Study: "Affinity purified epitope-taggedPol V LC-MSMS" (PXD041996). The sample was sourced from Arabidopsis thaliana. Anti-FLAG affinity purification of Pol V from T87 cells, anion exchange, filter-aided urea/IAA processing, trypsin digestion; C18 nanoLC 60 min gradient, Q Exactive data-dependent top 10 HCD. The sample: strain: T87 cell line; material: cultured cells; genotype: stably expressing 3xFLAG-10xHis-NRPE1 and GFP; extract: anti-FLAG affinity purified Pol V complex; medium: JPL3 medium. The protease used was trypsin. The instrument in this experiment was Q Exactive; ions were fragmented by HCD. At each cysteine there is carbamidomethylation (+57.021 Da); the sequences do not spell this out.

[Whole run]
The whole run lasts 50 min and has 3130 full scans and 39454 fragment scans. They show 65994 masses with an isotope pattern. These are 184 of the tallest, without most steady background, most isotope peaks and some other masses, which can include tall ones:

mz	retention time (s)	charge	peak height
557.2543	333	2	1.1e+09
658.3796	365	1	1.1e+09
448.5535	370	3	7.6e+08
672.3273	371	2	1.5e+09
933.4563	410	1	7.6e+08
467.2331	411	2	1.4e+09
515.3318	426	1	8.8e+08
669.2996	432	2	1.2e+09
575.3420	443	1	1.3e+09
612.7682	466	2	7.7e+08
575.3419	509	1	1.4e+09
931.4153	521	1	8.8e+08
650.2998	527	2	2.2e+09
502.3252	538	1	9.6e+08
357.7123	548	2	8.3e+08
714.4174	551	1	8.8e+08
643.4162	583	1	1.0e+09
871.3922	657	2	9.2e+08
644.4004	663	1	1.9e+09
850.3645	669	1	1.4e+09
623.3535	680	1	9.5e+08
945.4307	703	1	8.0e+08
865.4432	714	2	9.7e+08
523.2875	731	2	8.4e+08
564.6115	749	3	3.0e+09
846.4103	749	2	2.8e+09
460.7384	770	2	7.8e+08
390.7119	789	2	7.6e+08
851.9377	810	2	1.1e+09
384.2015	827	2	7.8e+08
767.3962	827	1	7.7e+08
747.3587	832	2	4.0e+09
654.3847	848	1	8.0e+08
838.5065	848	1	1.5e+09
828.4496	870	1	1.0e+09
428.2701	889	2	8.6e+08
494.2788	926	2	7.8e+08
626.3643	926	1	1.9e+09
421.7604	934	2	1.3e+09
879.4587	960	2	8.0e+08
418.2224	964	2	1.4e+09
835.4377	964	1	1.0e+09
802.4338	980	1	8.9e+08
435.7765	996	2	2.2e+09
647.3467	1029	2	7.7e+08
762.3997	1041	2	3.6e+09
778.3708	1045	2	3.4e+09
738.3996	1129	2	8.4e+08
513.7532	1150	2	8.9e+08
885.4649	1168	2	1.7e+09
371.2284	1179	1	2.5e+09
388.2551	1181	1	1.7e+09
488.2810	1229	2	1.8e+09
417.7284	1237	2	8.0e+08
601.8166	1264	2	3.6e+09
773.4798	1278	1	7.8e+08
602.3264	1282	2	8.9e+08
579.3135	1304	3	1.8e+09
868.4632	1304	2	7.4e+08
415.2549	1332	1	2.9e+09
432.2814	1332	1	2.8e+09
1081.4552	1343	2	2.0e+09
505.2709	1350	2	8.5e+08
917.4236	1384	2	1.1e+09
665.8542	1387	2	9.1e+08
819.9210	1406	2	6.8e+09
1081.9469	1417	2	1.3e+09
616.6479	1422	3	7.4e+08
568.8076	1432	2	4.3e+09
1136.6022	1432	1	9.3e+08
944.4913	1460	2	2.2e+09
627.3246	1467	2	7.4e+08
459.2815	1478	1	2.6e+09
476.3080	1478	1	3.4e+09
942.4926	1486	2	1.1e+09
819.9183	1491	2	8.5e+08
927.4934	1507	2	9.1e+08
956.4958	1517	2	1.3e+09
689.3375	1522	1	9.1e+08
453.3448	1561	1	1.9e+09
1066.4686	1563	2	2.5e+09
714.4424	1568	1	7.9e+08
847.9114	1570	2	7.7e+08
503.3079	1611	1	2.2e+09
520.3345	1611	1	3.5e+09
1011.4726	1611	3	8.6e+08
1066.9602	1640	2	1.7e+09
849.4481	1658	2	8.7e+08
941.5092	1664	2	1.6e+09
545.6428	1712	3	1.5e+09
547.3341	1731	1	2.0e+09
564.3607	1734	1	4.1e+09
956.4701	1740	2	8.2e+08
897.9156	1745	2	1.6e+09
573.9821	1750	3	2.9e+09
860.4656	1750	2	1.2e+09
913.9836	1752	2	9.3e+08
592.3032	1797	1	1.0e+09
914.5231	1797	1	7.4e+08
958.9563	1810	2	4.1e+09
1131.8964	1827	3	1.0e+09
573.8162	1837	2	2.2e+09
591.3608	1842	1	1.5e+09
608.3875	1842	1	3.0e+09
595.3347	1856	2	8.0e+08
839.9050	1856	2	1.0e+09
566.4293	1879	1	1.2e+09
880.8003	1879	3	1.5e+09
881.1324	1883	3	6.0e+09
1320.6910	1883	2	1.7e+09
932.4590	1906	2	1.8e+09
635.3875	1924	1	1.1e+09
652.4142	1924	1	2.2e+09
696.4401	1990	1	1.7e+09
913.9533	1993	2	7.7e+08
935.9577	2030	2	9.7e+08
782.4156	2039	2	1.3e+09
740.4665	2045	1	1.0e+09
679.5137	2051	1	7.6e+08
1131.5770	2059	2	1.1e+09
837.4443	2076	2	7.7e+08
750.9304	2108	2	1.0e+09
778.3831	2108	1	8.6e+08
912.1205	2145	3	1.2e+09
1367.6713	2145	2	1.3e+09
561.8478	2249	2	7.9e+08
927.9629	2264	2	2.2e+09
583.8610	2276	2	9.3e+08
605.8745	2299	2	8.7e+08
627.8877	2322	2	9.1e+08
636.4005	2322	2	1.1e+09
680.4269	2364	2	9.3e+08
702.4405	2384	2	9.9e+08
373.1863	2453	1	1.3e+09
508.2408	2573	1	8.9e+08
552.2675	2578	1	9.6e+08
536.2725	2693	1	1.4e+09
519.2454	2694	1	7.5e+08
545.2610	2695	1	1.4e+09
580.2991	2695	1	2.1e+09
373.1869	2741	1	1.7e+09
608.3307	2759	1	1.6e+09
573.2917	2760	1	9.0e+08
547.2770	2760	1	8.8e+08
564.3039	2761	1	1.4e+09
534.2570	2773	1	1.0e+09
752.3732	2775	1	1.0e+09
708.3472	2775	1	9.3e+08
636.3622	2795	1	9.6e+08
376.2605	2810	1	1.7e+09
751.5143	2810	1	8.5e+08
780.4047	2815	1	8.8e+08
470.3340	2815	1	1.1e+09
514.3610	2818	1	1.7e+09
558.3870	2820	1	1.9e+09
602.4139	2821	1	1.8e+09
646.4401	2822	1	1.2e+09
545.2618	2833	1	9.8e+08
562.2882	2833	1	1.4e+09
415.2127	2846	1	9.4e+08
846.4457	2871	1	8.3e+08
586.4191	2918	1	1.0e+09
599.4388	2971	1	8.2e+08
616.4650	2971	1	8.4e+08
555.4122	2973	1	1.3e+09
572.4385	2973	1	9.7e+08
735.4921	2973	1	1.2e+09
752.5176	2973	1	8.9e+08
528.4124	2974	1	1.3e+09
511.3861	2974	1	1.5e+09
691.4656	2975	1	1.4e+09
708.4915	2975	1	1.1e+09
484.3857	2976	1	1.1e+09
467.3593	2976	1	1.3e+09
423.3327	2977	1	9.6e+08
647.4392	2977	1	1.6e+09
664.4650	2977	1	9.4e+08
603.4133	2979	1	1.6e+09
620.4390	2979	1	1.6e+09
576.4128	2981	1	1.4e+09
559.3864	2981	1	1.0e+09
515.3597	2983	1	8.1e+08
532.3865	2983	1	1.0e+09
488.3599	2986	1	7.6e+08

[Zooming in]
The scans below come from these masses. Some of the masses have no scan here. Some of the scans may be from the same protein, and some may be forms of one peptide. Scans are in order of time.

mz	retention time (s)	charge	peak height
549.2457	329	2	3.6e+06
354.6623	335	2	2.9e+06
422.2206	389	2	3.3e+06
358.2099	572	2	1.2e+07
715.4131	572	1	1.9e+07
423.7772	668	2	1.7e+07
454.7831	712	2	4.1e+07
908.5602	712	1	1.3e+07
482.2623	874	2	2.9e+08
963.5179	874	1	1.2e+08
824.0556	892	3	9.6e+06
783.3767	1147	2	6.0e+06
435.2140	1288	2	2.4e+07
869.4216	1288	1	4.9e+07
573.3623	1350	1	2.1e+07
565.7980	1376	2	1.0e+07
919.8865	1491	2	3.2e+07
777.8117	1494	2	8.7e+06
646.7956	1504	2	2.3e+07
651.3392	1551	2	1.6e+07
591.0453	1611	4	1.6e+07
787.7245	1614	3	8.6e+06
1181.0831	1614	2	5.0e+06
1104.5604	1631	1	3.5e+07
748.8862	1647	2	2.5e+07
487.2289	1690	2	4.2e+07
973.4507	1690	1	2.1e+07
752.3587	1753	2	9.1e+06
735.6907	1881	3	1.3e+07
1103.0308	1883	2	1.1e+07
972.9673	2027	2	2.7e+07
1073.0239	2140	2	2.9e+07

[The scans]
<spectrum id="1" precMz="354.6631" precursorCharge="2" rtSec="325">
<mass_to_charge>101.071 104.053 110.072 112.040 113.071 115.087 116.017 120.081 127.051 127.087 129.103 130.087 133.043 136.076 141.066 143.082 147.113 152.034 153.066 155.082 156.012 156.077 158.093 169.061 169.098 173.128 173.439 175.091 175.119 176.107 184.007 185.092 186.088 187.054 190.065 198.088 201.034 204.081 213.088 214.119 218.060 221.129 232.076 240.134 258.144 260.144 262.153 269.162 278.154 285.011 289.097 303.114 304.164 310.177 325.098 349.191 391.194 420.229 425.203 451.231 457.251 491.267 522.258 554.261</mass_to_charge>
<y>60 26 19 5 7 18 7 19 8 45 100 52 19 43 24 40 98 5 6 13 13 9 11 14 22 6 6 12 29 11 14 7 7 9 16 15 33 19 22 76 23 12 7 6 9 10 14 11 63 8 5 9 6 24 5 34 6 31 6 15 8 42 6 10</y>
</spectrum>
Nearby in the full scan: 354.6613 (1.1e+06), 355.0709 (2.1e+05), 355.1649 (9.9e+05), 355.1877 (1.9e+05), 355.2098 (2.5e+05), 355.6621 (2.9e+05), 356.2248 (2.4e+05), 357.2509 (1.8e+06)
Assigned peaks:
* 104.053 = imm M
* 129.103 = y1-H2O
* 130.087 = y1-NH3
* 133.043 = imm C(cam)
* 147.113 = y1
* 190.065 = a2
* 214.119 = int. AAA
* 218.060 = b2
* 260.144 = y2-H2O
* 278.154 = y2
* 289.097 = b3
* 303.114 = int. CAA
* 349.191 = y3
* 420.229 = y4
* 491.267 = y5
Top hit: GCAAAMK
Reliability: very high
Source protein: Adenosylhomocysteinase 1 (SAHH1, O23255) (or a close relative)

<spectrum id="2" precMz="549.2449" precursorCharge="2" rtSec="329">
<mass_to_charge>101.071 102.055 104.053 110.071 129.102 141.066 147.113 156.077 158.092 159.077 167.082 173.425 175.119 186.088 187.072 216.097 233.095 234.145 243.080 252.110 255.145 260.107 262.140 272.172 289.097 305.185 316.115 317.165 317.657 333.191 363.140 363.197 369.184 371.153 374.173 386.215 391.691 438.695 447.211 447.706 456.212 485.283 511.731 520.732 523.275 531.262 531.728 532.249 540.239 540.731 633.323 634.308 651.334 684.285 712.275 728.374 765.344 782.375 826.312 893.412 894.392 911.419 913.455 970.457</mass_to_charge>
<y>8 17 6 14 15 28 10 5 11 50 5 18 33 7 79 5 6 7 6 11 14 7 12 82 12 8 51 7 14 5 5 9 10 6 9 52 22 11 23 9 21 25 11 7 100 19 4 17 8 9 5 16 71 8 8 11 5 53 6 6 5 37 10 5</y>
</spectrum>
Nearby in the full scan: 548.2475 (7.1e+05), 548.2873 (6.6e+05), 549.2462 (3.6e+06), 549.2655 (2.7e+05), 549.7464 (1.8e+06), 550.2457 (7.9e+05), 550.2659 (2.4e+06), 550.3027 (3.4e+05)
Assigned peaks:
* 101.071 = imm Q
* 102.055 = imm E
* 104.053 = imm M
* 110.071 = imm H
* 158.092 = y1-NH3
* 159.077 = a2
* 175.119 = y1
* 187.072 = b2
* 252.110 = int. HN
* 255.145 = y2-NH3
* 260.107 = int. MQ
* 262.140 = y4²⁺
* 272.172 = y2
* 316.115 = b3
* 317.657 = y5-NH3²⁺
* 386.215 = y3
* 391.691 = y6²⁺
* 447.211 = y7-H2O²⁺
* 456.212 = y7²⁺
* 511.731 = y8-H2O²⁺
* 520.732 = y8²⁺
* 523.275 = y4
* 540.239 = precursor-H2O²⁺
* 540.731 = precursor-NH3²⁺
* 634.308 = y5-NH3
* 651.334 = y5
* 712.275 = b6
* 765.344 = y6-NH3
* 782.375 = y6
* 826.312 = b7
* 893.412 = y7-H2O
* 894.392 = y7-NH3
* 911.419 = y7
Top hit: GEEMQHNPR
Reliability: very high
Source protein: Persulfide dioxygenase ETHE1 homolog, mitochondrial (GLY3, Q9C8L4)

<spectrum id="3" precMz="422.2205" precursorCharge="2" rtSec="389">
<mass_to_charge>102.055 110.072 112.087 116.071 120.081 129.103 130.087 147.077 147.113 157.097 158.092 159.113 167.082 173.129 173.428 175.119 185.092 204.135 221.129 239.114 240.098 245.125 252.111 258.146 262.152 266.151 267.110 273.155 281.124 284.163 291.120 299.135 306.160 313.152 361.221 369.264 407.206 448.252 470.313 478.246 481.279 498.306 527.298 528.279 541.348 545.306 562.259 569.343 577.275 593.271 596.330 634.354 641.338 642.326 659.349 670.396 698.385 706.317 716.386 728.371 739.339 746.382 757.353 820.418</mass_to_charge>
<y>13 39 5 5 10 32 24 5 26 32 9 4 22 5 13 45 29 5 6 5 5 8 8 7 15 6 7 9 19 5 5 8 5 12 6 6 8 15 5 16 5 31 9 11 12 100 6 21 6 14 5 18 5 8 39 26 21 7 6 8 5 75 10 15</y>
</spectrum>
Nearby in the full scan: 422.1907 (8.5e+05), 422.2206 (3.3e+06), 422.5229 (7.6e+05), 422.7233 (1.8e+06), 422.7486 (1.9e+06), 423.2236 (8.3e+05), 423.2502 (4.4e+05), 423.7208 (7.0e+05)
Assigned peaks:
* 112.087 = imm R-NH3
* 157.097 = a2
* 158.092 = y1-NH3
* 167.082 = b2-H2O
* 175.119 = y1
* 185.092 = b2
* 245.125 = y2-NH3
* 262.152 = y2
* 266.151 = int. PSV-H2O
* 273.155 = y5²⁺
* 281.124 = b3-H2O
* 284.163 = int. PSV
* 299.135 = b3
* 361.221 = y3
* 448.252 = y4
* 527.298 = y5-H2O
* 528.279 = y5-NH3
* 545.306 = y5
* 641.338 = y6-H2O
* 642.326 = y6-NH3
* 659.349 = y6
* 728.371 = y7-H2O
* 746.382 = y7
Top hit: PSNPSVSR
Reliability: very high
Source protein: Uncharacterized protein T5M16.14 (T5M16.14, Q9CAQ1)

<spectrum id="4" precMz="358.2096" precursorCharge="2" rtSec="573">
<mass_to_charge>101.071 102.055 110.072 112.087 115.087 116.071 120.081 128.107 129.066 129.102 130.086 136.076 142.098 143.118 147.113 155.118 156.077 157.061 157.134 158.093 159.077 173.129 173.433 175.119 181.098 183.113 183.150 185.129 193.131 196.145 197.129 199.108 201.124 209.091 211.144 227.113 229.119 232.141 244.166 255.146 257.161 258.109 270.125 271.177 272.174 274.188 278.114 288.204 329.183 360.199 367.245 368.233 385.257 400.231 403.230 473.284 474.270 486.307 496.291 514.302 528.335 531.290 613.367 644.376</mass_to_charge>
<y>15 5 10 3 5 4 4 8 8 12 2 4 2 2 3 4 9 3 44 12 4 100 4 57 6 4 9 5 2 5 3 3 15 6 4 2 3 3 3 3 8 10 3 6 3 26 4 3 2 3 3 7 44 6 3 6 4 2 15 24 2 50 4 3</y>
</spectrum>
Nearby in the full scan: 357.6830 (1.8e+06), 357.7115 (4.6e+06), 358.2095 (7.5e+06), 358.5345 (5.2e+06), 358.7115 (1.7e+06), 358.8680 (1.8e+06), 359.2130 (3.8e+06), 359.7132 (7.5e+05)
Assigned peaks:
* 102.055 = imm E
* 112.087 = imm R-NH3
* 157.134 = a2
* 158.093 = y1-NH3
* 175.119 = y1
* 185.129 = b2
* 257.161 = y2-NH3
* 258.109 = int. GAE
* 274.188 = y2
* 403.230 = y3
* 474.270 = y4
* 531.290 = y5
* 644.376 = y6
Top hit: ALGAEVR
Reliability: very high
Source protein: Adenosylhomocysteinase 1 (SAHH1, O23255) (or a close relative)

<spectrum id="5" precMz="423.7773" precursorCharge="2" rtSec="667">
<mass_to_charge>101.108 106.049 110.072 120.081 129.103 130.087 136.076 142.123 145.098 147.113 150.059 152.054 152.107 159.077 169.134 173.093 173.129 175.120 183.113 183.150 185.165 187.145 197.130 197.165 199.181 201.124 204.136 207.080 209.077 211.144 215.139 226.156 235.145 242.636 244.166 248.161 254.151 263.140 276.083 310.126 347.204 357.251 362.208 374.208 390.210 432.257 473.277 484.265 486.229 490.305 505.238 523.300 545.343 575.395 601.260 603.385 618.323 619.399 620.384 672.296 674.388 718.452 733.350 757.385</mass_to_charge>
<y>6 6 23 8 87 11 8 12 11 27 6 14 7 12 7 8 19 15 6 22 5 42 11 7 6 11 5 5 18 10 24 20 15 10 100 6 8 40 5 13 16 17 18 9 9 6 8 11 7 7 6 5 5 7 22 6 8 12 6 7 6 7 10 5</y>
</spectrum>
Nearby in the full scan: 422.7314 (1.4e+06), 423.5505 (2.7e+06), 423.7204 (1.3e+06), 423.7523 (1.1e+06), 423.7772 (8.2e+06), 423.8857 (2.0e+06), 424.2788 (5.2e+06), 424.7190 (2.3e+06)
Assigned peaks:
* 101.108 = a1
* 129.103 = y1-H2O
* 130.087 = y1-NH3
* 136.076 = imm Y
* 147.113 = y1
* 211.144 = b2-NH3
* 226.156 = y2-H2O
* 244.166 = y2
* 357.251 = y3
* 362.208 = int. VYV
* 374.208 = b3-NH3
* 473.277 = b4-NH3
* 490.305 = b4
* 575.395 = a5
* 603.385 = b5
* 718.452 = y6
Top hit: KVYVLPK
Reliability: very high
Source protein: Adenosylhomocysteinase 1 (SAHH1, O23255) (or a close relative)

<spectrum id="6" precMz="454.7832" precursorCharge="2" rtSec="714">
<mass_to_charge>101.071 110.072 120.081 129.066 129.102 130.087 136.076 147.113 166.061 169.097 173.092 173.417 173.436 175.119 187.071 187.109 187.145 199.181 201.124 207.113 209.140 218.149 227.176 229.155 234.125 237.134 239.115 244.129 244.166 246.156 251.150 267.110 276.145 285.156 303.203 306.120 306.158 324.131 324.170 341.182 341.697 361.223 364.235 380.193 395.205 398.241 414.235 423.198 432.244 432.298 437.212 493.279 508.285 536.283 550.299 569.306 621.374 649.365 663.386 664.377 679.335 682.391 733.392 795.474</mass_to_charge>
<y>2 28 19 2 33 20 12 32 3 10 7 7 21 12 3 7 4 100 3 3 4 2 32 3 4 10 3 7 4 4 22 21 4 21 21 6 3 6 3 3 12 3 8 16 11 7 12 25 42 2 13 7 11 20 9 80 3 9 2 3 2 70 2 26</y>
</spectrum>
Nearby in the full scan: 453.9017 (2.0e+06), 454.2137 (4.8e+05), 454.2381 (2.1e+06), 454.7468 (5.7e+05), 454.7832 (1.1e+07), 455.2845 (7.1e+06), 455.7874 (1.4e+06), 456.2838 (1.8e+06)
Assigned peaks:
* 110.072 = imm H
* 129.102 = y1-H2O
* 130.087 = y1-NH3
* 147.113 = y1
* 187.071 = int. EG
* 199.181 = a2
* 227.176 = b2
* 229.155 = y2-NH3
* 239.115 = int. HE-CO
* 251.150 = int. IH
* 267.110 = int. HE
* 285.156 = y5²⁺
* 303.203 = y3
* 306.120 = int. HEG-H2O
* 324.131 = int. HEG
* 341.697 = y6²⁺
* 364.235 = int. LIH
* 380.193 = int. IHE
* 398.241 = y7²⁺
* 414.235 = y4-H2O
* 423.198 = int. HEGV
* 432.244 = y4
* 493.279 = int. LIHE
* 569.306 = y5
* 663.386 = b6
* 664.377 = y6-H2O
* 682.391 = y6
* 795.474 = y7
Top hit: LLIHEGVK
Reliability: very high
Source protein: Adenosylhomocysteinase 1 (SAHH1, O23255) (or a close relative)

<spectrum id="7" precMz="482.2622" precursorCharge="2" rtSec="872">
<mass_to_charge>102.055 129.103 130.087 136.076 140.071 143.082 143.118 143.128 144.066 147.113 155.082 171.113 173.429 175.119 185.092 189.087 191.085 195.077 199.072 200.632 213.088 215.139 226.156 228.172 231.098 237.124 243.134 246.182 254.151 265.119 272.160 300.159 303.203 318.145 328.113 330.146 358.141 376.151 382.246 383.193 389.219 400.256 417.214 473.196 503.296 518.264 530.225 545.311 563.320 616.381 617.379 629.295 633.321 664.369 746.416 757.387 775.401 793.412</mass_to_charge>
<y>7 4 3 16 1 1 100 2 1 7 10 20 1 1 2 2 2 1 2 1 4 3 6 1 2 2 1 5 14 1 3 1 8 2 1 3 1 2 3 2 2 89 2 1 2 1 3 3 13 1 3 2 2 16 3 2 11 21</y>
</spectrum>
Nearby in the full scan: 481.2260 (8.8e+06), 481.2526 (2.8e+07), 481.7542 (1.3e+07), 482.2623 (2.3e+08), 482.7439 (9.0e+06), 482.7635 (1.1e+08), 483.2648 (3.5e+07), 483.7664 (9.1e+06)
Assigned peaks:
* 102.055 = imm E
* 129.103 = y1-H2O
* 130.087 = y1-NH3
* 136.076 = imm Y
* 143.118 = a2
* 147.113 = y1
* 155.082 = int. PG
* 171.113 = b2
* 200.632 = y4²⁺
* 213.088 = int. ET-H2O
* 215.139 = int. LE-CO
* 228.172 = y2-H2O
* 231.098 = int. ET
* 237.124 = int. TY-CO
* 243.134 = int. LE
* 246.182 = y2
* 254.151 = int. PGV
* 265.119 = int. TY
* 272.160 = a3
* 300.159 = b3
* 303.203 = y3
* 318.145 = int. YPG
* 382.246 = y4-H2O
* 383.193 = b4-H2O
* 400.256 = y4
* 417.214 = int. YPGV
* 563.320 = y5
* 664.369 = y6
* 775.401 = y7-H2O
* 793.412 = y7
Top hit: GLETYPGVK
Reliability: very high
Source protein: Adenosylhomocysteinase 1 (SAHH1, O23255) (or a close relative)

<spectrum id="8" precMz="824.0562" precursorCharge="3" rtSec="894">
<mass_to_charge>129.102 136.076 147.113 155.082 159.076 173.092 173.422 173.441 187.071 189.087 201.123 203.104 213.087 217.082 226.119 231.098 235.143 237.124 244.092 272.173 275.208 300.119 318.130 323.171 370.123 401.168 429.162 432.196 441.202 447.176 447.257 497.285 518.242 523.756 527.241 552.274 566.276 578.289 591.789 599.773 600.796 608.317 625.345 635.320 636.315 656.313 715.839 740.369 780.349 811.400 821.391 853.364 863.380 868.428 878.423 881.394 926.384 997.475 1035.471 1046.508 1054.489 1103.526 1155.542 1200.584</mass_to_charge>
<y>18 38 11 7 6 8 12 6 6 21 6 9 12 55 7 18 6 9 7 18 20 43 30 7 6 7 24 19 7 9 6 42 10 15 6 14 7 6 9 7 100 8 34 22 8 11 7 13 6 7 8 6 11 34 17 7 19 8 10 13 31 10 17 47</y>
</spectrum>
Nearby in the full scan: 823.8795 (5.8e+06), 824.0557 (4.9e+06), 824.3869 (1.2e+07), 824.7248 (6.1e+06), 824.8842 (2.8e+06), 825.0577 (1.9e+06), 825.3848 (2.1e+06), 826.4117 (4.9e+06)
Assigned peaks:
* 136.076 = imm Y
* 155.082 = b2-H2O
* 173.092 = b2
* 244.092 = int. GEG
* 272.173 = y2
* 323.171 = int. PQP
* 497.285 = y4
* 518.242 = b11-H2O²⁺
* 527.241 = b11²⁺
* 599.773 = b12-H2O²⁺
* 608.317 = y5-NH3
* 625.345 = y5
* 636.315 = b7
* 740.369 = y6
* 811.400 = y7
* 853.364 = b9
* 868.428 = y8
* 997.475 = y9
* 1035.471 = b11-H2O
* 1054.489 = y10
* 1155.542 = y11
Top hit: ATPGHTAGCVTYVTGEGADQPQPR
Reliability: very high
Source protein: Persulfide dioxygenase ETHE1 homolog, mitochondrial (GLY3, Q9C8L4)

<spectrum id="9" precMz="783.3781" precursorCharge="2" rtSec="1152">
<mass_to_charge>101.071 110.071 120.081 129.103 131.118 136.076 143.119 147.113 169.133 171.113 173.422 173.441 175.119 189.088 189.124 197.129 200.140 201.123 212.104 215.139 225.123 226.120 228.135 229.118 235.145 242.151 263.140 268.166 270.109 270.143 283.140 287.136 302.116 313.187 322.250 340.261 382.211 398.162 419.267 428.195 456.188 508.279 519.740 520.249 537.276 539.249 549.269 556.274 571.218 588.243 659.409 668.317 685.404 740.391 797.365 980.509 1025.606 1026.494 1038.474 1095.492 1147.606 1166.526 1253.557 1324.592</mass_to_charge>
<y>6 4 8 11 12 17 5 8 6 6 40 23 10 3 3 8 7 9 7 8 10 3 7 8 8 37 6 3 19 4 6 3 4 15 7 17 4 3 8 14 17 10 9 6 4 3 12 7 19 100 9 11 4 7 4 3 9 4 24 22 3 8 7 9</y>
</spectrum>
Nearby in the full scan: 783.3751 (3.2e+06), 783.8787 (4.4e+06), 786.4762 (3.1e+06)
Assigned peaks:
* 101.071 = imm Q
* 120.081 = imm F
* 175.119 = y1
* 212.104 = int. GPG
* 225.123 = b2-NH3
* 226.120 = int. AGP
* 242.151 = b2
* 283.140 = int. AGPG
* 287.136 = int. QAS
* 313.187 = b3
* 382.211 = b4-H2O
* 519.740 = y10²⁺
* 520.249 = y5-NH3
* 537.276 = y5
* 539.249 = y11-H2O²⁺
* 668.317 = y6
* 797.365 = y7
* 1038.474 = y10
* 1095.492 = y11
* 1166.526 = y12
* 1253.557 = y13
* 1324.592 = y14
Top hit: IQASAGPGSEMGGFTR
Reliability: very high
Source protein: Hydroxyproline O-arabinosyltransferase 1 (HPAT1, Q8W4E6)

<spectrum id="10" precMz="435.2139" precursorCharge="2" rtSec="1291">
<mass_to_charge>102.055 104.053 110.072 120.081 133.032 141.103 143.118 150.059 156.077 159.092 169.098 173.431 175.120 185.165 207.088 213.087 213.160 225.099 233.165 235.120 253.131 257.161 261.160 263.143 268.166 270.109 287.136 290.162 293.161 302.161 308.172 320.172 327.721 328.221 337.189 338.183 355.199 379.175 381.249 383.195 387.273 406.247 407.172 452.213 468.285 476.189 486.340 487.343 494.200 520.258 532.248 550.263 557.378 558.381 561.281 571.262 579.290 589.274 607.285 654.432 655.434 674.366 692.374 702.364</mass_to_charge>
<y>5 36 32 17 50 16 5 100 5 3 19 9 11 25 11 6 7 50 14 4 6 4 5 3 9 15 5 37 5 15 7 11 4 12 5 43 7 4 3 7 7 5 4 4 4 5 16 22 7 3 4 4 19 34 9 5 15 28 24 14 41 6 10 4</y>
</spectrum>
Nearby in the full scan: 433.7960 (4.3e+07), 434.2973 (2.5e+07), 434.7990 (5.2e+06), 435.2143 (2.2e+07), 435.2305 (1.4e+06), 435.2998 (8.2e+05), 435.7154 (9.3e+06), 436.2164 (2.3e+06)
Assigned peaks:
* 104.053 = imm M
* 110.072 = imm H
* 150.059 = y1
* 207.088 = b2-H2O
* 225.099 = b2
* 263.143 = y2
* 270.109 = int. PDG
* 320.172 = b3-H2O
* 338.183 = b3
* 383.195 = int. LPDG
* 532.248 = y5
* 550.263 = b5
* 579.290 = a6
* 589.274 = b6-H2O
* 607.285 = b6
* 702.364 = b7-H2O
Top hit: HSLPDGLM
Reliability: very high
Source protein: Adenosylhomocysteinase 1 (SAHH1, O23255) (or a close relative)

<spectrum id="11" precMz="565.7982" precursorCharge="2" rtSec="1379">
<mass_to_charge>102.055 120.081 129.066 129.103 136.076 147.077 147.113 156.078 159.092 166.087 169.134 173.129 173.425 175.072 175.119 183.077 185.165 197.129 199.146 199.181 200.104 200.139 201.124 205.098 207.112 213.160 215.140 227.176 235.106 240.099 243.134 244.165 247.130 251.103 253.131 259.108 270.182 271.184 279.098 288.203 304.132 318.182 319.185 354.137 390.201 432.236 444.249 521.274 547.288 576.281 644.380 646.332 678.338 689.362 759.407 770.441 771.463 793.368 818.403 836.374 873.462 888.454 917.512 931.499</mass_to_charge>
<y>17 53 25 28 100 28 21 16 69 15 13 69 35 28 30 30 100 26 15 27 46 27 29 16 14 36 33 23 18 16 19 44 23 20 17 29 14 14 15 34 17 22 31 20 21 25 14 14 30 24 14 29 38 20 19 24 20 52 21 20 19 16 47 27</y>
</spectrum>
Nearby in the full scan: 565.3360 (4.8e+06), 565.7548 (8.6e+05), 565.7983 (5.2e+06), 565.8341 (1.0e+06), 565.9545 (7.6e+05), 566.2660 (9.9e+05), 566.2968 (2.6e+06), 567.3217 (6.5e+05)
Assigned peaks:
* 102.055 = imm E
* 129.103 = y1-H2O
* 147.113 = y1
* 159.092 = imm W
* 183.077 = b2-NH3
* 200.104 = b2
* 390.201 = y3
* 521.274 = y8-H2O²⁺
* 576.281 = y4
* 689.362 = y5
* 818.403 = y6
* 931.499 = y7
Top hit: AQLELWNEK
Reliability: very high
Source protein: Adenosylhomocysteinase 1 (SAHH1, O23255) (or a close relative)

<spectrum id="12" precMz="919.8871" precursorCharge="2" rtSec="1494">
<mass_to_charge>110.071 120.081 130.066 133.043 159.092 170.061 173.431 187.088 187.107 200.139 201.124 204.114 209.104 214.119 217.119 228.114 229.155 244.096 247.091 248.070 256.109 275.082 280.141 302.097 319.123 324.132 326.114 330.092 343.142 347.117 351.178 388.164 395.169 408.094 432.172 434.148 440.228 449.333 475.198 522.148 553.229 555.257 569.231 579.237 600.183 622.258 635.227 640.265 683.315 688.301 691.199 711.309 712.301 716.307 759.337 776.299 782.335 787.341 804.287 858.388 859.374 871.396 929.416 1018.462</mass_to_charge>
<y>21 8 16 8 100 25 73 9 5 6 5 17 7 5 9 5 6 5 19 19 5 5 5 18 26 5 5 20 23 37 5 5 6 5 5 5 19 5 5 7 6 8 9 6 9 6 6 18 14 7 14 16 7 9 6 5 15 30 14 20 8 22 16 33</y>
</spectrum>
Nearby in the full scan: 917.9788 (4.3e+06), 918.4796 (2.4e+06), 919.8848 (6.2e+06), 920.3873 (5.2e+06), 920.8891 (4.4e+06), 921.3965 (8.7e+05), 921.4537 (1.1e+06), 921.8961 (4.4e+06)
Assigned peaks:
* 110.071 = imm H
* 120.081 = imm F
* 133.043 = imm C(cam)
* 159.092 = imm W
* 214.119 = y3-H2O
* 280.141 = int. HAA
* 319.123 = a2
* 324.132 = int. DHA
* 347.117 = b2
* 351.178 = int. HAAA
* 395.169 = int. DHAA
* 432.172 = int. STQD
* 434.148 = b3
* 440.228 = y5
* 475.198 = int. SCNI
* 522.148 = int. CSCN
* 555.257 = y6
* 683.315 = y7
* 691.199 = b5-NH3
* 804.287 = b6-NH3
* 871.396 = y9
* 1018.462 = y10
Top hit: WCSCNIFSTQDHAAAA
Reliability: high
Source protein: Adenosylhomocysteinase 1 (SAHH1, O23255) (or a close relative)

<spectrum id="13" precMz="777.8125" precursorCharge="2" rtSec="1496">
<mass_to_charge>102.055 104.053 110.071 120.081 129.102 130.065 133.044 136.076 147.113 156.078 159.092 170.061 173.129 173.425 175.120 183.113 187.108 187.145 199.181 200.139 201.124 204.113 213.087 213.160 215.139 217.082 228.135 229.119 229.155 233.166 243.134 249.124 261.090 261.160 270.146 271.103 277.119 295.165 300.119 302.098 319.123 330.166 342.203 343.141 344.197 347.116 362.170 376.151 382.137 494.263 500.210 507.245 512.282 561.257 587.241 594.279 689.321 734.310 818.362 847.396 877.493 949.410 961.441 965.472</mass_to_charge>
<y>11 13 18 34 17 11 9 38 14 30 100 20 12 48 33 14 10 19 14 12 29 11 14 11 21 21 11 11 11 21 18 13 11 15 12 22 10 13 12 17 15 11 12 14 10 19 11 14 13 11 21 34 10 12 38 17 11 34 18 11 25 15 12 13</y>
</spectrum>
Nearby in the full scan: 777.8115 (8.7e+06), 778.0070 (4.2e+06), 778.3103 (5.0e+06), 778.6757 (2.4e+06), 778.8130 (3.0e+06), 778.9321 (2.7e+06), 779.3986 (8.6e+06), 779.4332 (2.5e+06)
Compared with scan 12, the neutral mass is about 284.15 Da lighter. Shared peaks include that scan's b2. Shifted by that mass: that scan's y5 to 156.078 (y1 here), y6 to 271.103 (y2 here), y9 to 587.241 (y5 here), y10 to 734.310 (y6 here).
Assigned peaks:
* 110.071 = imm H
* 120.081 = imm F
* 133.044 = imm C(cam)
* 156.078 = y1
* 159.092 = imm W
* 271.103 = y2
* 319.123 = a2
* 347.116 = b2
* 382.137 = y3-NH3
* 500.210 = y4
* 587.241 = y5
* 734.310 = y6
* 847.396 = y7
* 961.441 = y8
Top hit: WCSCNIFSTQDH
Reliability: very high
Source protein: Adenosylhomocysteinase 1 (SAHH1, O23255) (or a close relative)

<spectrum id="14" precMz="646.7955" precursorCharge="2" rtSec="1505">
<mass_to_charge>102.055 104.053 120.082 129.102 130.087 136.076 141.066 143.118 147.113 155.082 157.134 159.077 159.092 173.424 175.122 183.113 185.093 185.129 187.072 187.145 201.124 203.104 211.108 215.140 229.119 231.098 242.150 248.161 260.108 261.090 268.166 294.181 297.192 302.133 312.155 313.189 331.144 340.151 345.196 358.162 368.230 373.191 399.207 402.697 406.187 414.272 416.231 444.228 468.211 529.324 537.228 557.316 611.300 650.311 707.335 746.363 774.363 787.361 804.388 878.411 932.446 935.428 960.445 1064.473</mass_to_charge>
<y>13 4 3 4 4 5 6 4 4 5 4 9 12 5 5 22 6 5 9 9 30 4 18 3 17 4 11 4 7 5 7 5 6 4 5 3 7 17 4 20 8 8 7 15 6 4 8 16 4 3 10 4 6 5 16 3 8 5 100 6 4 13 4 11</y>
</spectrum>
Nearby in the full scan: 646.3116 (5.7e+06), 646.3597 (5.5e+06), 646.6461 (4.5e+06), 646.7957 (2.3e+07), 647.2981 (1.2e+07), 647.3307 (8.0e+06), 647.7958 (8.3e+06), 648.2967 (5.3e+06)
Assigned peaks:
* 102.055 = a1
* 104.053 = imm M
* 155.082 = int. PG
* 175.122 = y1
* 201.124 = a2
* 211.108 = b2-H2O
* 229.119 = b2
* 261.090 = int. EM
* 268.166 = int. PGL
* 340.151 = b3-H2O
* 358.162 = b3
* 373.191 = int. GLMA
* 399.207 = int. MPGL
* 402.697 = y7²⁺
* 406.187 = y3
* 537.228 = y4
* 650.311 = y5
* 707.335 = y6
* 787.361 = y7-NH3
* 804.388 = y7
* 935.428 = y8
* 1064.473 = y9
Top hit: EVEMPGLMACR
Reliability: very high
Source protein: Adenosylhomocysteinase 1 (SAHH1, O23255)

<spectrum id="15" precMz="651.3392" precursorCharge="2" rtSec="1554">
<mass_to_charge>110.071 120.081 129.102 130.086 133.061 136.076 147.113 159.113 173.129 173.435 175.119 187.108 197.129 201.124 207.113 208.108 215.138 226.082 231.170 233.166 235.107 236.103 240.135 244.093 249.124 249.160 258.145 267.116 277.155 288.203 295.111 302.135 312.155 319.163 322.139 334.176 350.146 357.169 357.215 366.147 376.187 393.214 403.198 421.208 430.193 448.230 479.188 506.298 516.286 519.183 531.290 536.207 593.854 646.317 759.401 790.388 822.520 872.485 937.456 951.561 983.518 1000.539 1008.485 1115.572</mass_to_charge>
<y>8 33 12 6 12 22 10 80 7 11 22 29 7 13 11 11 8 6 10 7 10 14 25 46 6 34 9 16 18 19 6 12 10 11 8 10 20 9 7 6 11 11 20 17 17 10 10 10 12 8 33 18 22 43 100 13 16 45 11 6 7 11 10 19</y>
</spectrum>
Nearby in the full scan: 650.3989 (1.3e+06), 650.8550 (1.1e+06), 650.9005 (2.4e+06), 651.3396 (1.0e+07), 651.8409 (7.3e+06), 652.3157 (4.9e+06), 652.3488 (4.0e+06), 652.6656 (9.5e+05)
Assigned peaks:
* 159.113 = a2
* 175.119 = y1
* 187.108 = b2
* 288.203 = y2
* 302.135 = b3
* 430.193 = b4
* 531.290 = y4
* 646.317 = y5
* 759.401 = y6
* 872.485 = y7
* 983.518 = y8-NH3
* 1000.539 = y8
* 1115.572 = y9
Top hit: SVDQIIDNEIR
Reliability: very high
Source protein: Uncharacterized protein T5M16.14 (T5M16.14, Q9CAQ1)

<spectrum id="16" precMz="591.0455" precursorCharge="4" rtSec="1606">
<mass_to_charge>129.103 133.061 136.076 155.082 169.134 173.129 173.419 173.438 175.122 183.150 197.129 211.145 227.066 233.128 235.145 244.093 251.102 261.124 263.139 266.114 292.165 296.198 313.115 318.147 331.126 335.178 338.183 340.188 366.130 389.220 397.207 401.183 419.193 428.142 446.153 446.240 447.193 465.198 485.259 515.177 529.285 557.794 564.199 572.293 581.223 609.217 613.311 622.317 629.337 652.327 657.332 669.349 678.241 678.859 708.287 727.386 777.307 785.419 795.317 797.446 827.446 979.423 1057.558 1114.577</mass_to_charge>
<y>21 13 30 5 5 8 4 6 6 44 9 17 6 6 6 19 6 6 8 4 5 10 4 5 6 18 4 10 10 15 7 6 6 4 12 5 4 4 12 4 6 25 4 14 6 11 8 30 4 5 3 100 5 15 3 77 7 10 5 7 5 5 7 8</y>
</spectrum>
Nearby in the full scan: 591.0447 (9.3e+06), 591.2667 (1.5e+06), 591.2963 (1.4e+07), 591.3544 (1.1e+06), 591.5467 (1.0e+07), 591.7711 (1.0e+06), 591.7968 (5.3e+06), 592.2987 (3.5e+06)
Assigned peaks:
* 136.076 = imm Y
* 155.082 = int. GP
* 175.122 = y1
* 183.150 = int. IP-CO
* 211.145 = int. IP
* 227.066 = b2-NH3
* 233.128 = int. PY-CO
* 235.145 = int. YV-CO
* 244.093 = b2
* 261.124 = int. PY
* 263.139 = int. YV
* 292.165 = int. YK
* 313.115 = b3-H2O
* 318.147 = int. GPY
* 331.126 = b3
* 335.178 = y5²⁺
* 338.183 = y2
* 340.188 = int. PIE
* 366.130 = int. SDY
* 389.220 = int. PYK
* 397.207 = int. PIEG
* 428.142 = b4-H2O
* 446.153 = b4
* 446.240 = int. GPYK
* 465.198 = int. SDYV
* 485.259 = y12³⁺
* 529.285 = y8²⁺
* 557.794 = y9²⁺
* 572.293 = y4
* 581.223 = a5
* 609.217 = b5
* 613.311 = y10-H2O²⁺
* 622.317 = y10²⁺
* 652.327 = y5-NH3
* 669.349 = y5
* 678.859 = y11²⁺
* 708.287 = b6
* 727.386 = y12²⁺
* 777.307 = b7-H2O
* 795.317 = b7
* 797.446 = y6
* 827.446 = y14²⁺
* 1057.558 = y8
* 1114.577 = y9
Top hit: DQSDYVSIPIEGPYKPPHYR
Reliability: very high
Source protein: Adenosylhomocysteinase 1 (SAHH1, O23255)

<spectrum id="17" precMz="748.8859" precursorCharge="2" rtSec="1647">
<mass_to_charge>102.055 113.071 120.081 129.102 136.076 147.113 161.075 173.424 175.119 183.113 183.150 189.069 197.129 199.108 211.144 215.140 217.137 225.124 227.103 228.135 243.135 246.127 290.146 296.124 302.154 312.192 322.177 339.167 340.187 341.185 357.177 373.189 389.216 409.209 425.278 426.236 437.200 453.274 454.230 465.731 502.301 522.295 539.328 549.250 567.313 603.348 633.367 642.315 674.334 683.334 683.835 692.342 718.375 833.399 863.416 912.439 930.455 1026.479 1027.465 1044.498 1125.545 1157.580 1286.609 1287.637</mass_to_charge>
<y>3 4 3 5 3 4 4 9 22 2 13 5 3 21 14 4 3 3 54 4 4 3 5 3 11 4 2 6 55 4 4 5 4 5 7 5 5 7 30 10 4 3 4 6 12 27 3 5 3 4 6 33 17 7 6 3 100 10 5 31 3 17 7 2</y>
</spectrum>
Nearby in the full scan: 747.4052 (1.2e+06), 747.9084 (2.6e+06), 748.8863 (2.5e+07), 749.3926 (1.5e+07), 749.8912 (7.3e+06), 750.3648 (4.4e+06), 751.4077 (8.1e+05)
Assigned peaks:
* 102.055 = imm E
* 175.119 = y1
* 183.150 = a2
* 197.129 = int. TL-H2O
* 199.108 = int. PE-CO
* 211.144 = b2
* 215.140 = int. TL
* 225.124 = int. EL-H2O
* 227.103 = int. PE
* 228.135 = int. LN
* 243.135 = int. EL
* 290.146 = y2
* 312.192 = a3
* 322.177 = b3-H2O
* 339.167 = int. ELN-H2O
* 340.187 = b3
* 357.177 = int. ELN
* 389.216 = y3
* 425.278 = a4
* 453.274 = b4
* 454.230 = int. PELN
* 465.731 = y8²⁺
* 502.301 = y4
* 567.313 = b5
* 603.348 = y5
* 683.334 = y12-H2O²⁺
* 683.835 = y12-NH3²⁺
* 692.342 = y12²⁺
* 718.375 = y6
* 833.399 = y7
* 912.439 = y8-H2O
* 930.455 = y8
* 1026.479 = y9-H2O
* 1027.465 = y9-NH3
* 1044.498 = y9
* 1157.580 = y10
Top hit: IPELNPDDTLVDR
Reliability: very high
Source protein: Uncharacterized protein T5M16.14 (T5M16.14, Q9CAQ1)

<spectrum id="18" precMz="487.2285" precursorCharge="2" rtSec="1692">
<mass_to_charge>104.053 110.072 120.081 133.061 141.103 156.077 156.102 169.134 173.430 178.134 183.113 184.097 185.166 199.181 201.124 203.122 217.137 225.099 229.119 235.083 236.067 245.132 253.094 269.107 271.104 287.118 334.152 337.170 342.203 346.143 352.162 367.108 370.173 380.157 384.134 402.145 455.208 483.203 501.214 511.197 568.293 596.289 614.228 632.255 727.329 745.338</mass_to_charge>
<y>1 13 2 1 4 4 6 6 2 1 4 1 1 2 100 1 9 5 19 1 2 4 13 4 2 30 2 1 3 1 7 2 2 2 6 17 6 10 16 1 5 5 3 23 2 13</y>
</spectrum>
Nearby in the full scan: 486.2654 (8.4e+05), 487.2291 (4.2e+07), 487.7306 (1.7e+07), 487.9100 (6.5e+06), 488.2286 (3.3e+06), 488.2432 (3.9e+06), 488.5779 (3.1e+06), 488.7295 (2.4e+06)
Assigned peaks:
* 104.053 = imm M
* 110.072 = imm H
* 201.124 = a2
* 217.137 = int. IM-CO
* 225.099 = int. DH-CO
* 229.119 = b2
* 245.132 = int. IM
* 253.094 = int. DH
* 269.107 = y2-H2O
* 287.118 = y2
* 342.203 = b3
* 346.143 = int. MVD
* 352.162 = int. VDH
* 384.134 = y3-H2O
* 402.145 = y3
* 483.203 = y4-H2O
* 501.214 = y4
* 632.255 = y5
* 727.329 = y6-H2O
* 745.338 = y6
Top hit: DIIMVDHM
Reliability: very high
Source protein: Adenosylhomocysteinase 1 (SAHH1, O23255) (or a close relative)

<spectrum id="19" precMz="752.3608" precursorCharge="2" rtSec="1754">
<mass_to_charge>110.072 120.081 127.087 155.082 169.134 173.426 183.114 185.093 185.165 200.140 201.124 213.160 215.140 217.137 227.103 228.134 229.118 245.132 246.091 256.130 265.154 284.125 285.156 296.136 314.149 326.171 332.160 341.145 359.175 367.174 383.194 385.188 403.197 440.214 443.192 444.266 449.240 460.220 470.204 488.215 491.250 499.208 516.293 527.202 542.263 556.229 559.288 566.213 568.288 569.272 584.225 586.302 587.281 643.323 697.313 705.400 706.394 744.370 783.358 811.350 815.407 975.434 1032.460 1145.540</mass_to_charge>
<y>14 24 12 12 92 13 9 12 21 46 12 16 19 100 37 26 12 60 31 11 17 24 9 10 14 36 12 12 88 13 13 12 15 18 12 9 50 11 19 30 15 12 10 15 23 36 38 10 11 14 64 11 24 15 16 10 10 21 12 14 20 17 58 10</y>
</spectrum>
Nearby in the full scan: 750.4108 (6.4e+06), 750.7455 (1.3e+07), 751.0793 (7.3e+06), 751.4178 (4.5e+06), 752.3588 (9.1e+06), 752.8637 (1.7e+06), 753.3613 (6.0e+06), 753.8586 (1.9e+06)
Assigned peaks:
* 110.072 = imm H
* 120.081 = imm F
* 217.137 = a2
* 245.132 = b2
* 265.154 = y2
* 285.156 = int. NLG
* 296.136 = int. TGH
* 314.149 = int. PSF-H2O
* 332.160 = int. PSF
* 359.175 = b3
* 367.174 = int. ATGH
* 449.240 = y4
* 488.215 = y9²⁺
* 568.288 = y5-H2O
* 586.302 = y5
* 643.323 = y6
* 744.370 = y7
* 815.407 = y8
* 975.434 = y9
* 1032.460 = y10
* 1145.540 = y11
Top hit: LMNLGCATGHPSFV
Reliability: very high
Source protein: Adenosylhomocysteinase 1 (SAHH1, O23255) (or a close relative)

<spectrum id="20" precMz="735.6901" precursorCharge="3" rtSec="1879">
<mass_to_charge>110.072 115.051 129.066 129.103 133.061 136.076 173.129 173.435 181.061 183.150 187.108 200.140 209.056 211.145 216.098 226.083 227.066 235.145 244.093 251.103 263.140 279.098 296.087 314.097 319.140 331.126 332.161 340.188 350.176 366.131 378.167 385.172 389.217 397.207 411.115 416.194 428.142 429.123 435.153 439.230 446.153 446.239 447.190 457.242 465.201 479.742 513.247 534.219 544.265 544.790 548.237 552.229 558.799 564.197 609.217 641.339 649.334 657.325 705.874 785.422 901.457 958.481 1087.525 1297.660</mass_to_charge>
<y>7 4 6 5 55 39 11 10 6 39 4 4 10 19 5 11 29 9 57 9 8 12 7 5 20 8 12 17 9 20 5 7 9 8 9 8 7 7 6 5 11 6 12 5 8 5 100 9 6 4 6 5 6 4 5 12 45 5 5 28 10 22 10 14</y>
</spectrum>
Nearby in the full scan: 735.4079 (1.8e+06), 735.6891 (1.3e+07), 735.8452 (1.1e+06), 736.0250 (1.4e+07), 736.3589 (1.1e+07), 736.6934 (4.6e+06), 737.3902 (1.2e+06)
Relative to scan 16, this peptide measures about 156.10 Da lighter. The peaks in common include that scan's b2, b3, b4 and b5. Shifted by that mass: that scan's y4 to 416.194 (y3 here), y5 to 513.247 (y4 here), y6 to 641.339 (y5 here), y8 to 901.457 (y7 here), y9 to 958.481 (y8 here).
Assigned peaks:
* 110.072 = imm H
* 136.076 = imm Y
* 183.150 = int. IP-CO
* 187.108 = int. VS
* 211.145 = int. IP
* 216.098 = a2
* 226.083 = b2-H2O
* 227.066 = b2-NH3
* 235.145 = int. YV-CO
* 244.093 = b2
* 251.103 = int. DY-CO
* 263.140 = int. YV
* 279.098 = int. DY
* 314.097 = b3-NH3
* 319.140 = y2
* 331.126 = b3
* 340.188 = int. PIE
* 366.131 = int. SDY
* 378.167 = int. DYV
* 389.217 = int. PYK
* 397.207 = int. PIEG
* 416.194 = y3
* 428.142 = b4-H2O
* 429.123 = b4-NH3
* 446.153 = b4
* 446.239 = int. GPYK
* 447.190 = int. EGPY
* 465.201 = int. SDYV
* 479.742 = y8²⁺
* 513.247 = y4
* 544.265 = y9²⁺
* 609.217 = b5
* 641.339 = y5
* 649.334 = y11²⁺
* 657.325 = int. PIEGPY
* 705.874 = y12²⁺
* 901.457 = y7
* 958.481 = y8
* 1087.525 = y9
* 1297.660 = y11
Top hit: DQSDYVSIPIEGPYKPPHY
Reliability: very high
Source protein: Adenosylhomocysteinase 1 (SAHH1, O23255)

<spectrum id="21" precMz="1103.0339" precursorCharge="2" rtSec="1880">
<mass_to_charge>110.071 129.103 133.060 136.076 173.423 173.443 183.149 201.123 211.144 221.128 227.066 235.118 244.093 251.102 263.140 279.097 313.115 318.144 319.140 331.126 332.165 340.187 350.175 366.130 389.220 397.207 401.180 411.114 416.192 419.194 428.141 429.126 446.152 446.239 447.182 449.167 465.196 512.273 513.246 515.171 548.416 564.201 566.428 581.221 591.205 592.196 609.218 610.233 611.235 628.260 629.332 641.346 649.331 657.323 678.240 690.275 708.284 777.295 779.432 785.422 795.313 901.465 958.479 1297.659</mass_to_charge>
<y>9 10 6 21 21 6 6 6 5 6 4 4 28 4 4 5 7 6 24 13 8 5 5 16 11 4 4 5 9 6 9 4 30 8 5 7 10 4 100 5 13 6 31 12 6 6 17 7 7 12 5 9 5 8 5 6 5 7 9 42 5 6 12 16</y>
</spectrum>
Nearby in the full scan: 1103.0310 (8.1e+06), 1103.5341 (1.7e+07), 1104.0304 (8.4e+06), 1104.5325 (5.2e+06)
The same neutral mass as scan 20, at another charge and at about the same time. Recurring here: scan 20's y2, y3, y4, y5, y7, y8, y11 and y11²⁺.
Assigned peaks:
* 110.071 = imm H
* 136.076 = imm Y
* 183.149 = int. IP-CO
* 201.123 = int. SI
* 211.144 = int. IP
* 227.066 = b2-NH3
* 235.118 = int. PH
* 244.093 = b2
* 251.102 = int. DY-CO
* 263.140 = int. YV
* 279.097 = int. DY
* 313.115 = b3-H2O
* 318.144 = int. GPY
* 319.140 = y2
* 331.126 = b3
* 340.187 = int. PIE
* 366.130 = int. SDY
* 389.220 = int. PYK
* 397.207 = int. PIEG
* 416.192 = y3
* 428.141 = b4-H2O
* 429.126 = b4-NH3
* 446.152 = b4
* 446.239 = int. GPYK
* 465.196 = int. SDYV
* 513.246 = y4
* 581.221 = a5
* 591.205 = b5-H2O
* 609.218 = b5
* 641.346 = y5
* 649.331 = y11²⁺
* 657.323 = int. PIEGPY
* 690.275 = b6-H2O
* 708.284 = b6
* 795.313 = b7
* 901.465 = y7
* 958.479 = y8
* 1297.659 = y11
Top hit: DQSDYVSIPIEGPYKPPHY
Reliability: very high
Source protein: Adenosylhomocysteinase 1 (SAHH1, O23255)

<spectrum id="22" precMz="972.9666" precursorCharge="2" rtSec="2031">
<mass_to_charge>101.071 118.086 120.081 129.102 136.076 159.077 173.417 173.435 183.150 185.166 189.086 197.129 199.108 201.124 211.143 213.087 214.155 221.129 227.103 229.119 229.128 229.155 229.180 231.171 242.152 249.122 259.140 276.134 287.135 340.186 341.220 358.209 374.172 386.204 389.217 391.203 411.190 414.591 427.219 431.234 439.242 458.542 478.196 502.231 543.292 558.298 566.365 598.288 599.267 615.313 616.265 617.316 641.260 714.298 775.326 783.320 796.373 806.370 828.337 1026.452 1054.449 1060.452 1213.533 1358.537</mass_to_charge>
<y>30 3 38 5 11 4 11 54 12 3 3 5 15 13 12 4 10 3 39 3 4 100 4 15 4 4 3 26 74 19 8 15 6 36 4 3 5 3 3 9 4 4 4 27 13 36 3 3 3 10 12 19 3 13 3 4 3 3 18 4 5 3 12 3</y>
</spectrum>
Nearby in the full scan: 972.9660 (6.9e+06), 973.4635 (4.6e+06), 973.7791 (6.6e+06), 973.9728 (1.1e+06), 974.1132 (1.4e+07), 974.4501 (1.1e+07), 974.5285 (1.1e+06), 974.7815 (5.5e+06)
Assigned peaks:
* 101.071 = imm Q
* 118.086 = y1
* 120.081 = imm F
* 159.077 = b2
* 231.171 = y2
* 259.140 = a3
* 287.135 = b3
* 341.220 = y3-H2O
* 358.209 = a4
* 374.172 = int. PEF
* 386.204 = b4
* 389.217 = int. FQI
* 411.190 = int. PDPT
* 502.231 = int. PEFQ
* 598.288 = b6
* 599.267 = int. PDPTST
* 615.313 = int. PEFQI
* 1213.533 = b12
Top hit: TGQVPDPTSTDNPEFQIV
Reliability: high
Source protein: Adenosylhomocysteinase 1 (SAHH1, O23255)

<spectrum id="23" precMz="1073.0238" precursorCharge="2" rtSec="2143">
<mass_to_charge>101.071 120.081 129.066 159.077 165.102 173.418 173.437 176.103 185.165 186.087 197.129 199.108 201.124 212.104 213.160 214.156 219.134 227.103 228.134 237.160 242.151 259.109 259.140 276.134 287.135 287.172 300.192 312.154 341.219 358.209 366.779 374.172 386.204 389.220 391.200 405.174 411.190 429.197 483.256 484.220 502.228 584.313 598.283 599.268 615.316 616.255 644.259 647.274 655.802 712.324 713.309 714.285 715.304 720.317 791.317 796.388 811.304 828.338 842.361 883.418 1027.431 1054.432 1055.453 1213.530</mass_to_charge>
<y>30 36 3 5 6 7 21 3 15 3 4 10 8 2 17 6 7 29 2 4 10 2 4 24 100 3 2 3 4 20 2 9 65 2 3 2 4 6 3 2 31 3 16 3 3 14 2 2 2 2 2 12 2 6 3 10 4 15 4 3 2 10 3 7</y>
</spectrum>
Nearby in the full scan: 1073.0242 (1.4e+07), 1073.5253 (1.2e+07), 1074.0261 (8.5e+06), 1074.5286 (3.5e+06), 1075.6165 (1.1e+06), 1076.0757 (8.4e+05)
Compared with scan 22, the neutral mass is about 200.11 Da heavier. The peaks in common include scan 22's b2, b3, b4, b6 and b12.
Assigned peaks:
* 101.071 = imm Q
* 120.081 = imm F
* 159.077 = b2
* 185.165 = int. IV-CO
* 186.087 = int. GQ
* 197.129 = int. VP
* 199.108 = int. PT
* 201.124 = y2-H2O
* 212.104 = int. NP
* 213.160 = int. IV
* 214.156 = int. QI-CO
* 219.134 = y2
* 227.103 = int. PE
* 228.134 = int. QV
* 242.151 = int. QI
* 259.140 = a3
* 276.134 = int. FQ
* 287.135 = b3
* 300.192 = y3-H2O
* 312.154 = int. VPD
* 341.219 = int. QIV
* 358.209 = a4
* 374.172 = int. PEF
* 386.204 = b4
* 389.220 = int. FQI
* 411.190 = int. PDPT
* 483.256 = b5
* 502.228 = int. PEFQ
* 598.283 = b6
* 599.268 = int. PDPTST
* 615.316 = int. PEFQI
* 616.255 = int. PTSTDN
* 796.388 = b8
* 883.418 = b9
* 1213.530 = b12
Top hit: TGQVPDPTSTDNPEFQIVLS
Reliability: high
Source protein: Adenosylhomocysteinase 1 (SAHH1, O23255)

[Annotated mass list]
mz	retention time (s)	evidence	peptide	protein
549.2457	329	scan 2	GEEMQHNPR	GLY3
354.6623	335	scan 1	GCAAAMK	SAHH1 (or a close relative)
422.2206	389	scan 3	PSNPSVSR	T5M16.14
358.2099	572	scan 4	ALGAEVR	SAHH1 (or a close relative)
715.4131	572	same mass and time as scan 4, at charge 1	ALGAEVR	SAHH1 (or a close relative)
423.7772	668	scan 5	KVYVLPK	SAHH1 (or a close relative)
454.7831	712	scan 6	LLIHEGVK	SAHH1 (or a close relative)
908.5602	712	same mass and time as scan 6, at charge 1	LLIHEGVK	SAHH1 (or a close relative)
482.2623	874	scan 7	GLETYPGVK	SAHH1 (or a close relative)
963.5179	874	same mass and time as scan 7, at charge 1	GLETYPGVK	SAHH1 (or a close relative)
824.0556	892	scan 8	ATPGHTAGCVTYVTGEGADQPQPR	GLY3
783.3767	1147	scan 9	IQASAGPGSEMGGFTR	HPAT1
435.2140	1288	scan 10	HSLPDGLM	SAHH1 (or a close relative)
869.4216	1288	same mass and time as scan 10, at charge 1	HSLPDGLM	SAHH1 (or a close relative)
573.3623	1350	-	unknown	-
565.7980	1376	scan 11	AQLELWNEK	SAHH1 (or a close relative)
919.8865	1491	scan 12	WCSCNIFSTQDHAAAA	SAHH1 (or a close relative)
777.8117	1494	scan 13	WCSCNIFSTQDH	SAHH1 (or a close relative)
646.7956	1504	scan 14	EVEMPGLMACR	SAHH1
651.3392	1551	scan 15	SVDQIIDNEIR	T5M16.14
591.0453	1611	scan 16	DQSDYVSIPIEGPYKPPHYR	SAHH1
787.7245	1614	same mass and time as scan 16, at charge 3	DQSDYVSIPIEGPYKPPHYR	SAHH1
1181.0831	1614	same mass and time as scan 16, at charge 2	DQSDYVSIPIEGPYKPPHYR	SAHH1
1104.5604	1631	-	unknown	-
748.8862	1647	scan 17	IPELNPDDTLVDR	T5M16.14
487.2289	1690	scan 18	DIIMVDHM	SAHH1 (or a close relative)
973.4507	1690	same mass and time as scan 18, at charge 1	DIIMVDHM	SAHH1 (or a close relative)
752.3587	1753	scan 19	LMNLGCATGHPSFV	SAHH1 (or a close relative)
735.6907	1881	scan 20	DQSDYVSIPIEGPYKPPHY	SAHH1
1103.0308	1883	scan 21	DQSDYVSIPIEGPYKPPHY	SAHH1
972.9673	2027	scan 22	TGQVPDPTSTDNPEFQIV	SAHH1
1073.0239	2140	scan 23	TGQVPDPTSTDNPEFQIVLS	SAHH1

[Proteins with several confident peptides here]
- Scans 1, 4, 5, 6, 7, 10, 11, 12, 13, 14, 16, 18, 19, 20, 21, 22 and 23: 16 peptides of Adenosylhomocysteinase 1 (SAHH1, O23255). These scans cover residues 33-43, 76-98, 145-152, 160-179, 246-253, 276-282, 329-336, 359-367, 395-408, 419-427, 435-441 and 465-484 of its 485 residues. 11 of the peptides could also come from a close relative.
- Scans 2 and 8: 2 peptides of Persulfide dioxygenase ETHE1 homolog, mitochondrial (GLY3, Q9C8L4). These scans cover residues 162-185 and 243-251 of its 294 residues.
- Scans 3, 15 and 17: 3 peptides of Uncharacterized protein T5M16.14 (T5M16.14, Q9CAQ1). These scans cover residues 143-153, 384-396 and 520-527 of its 883 residues.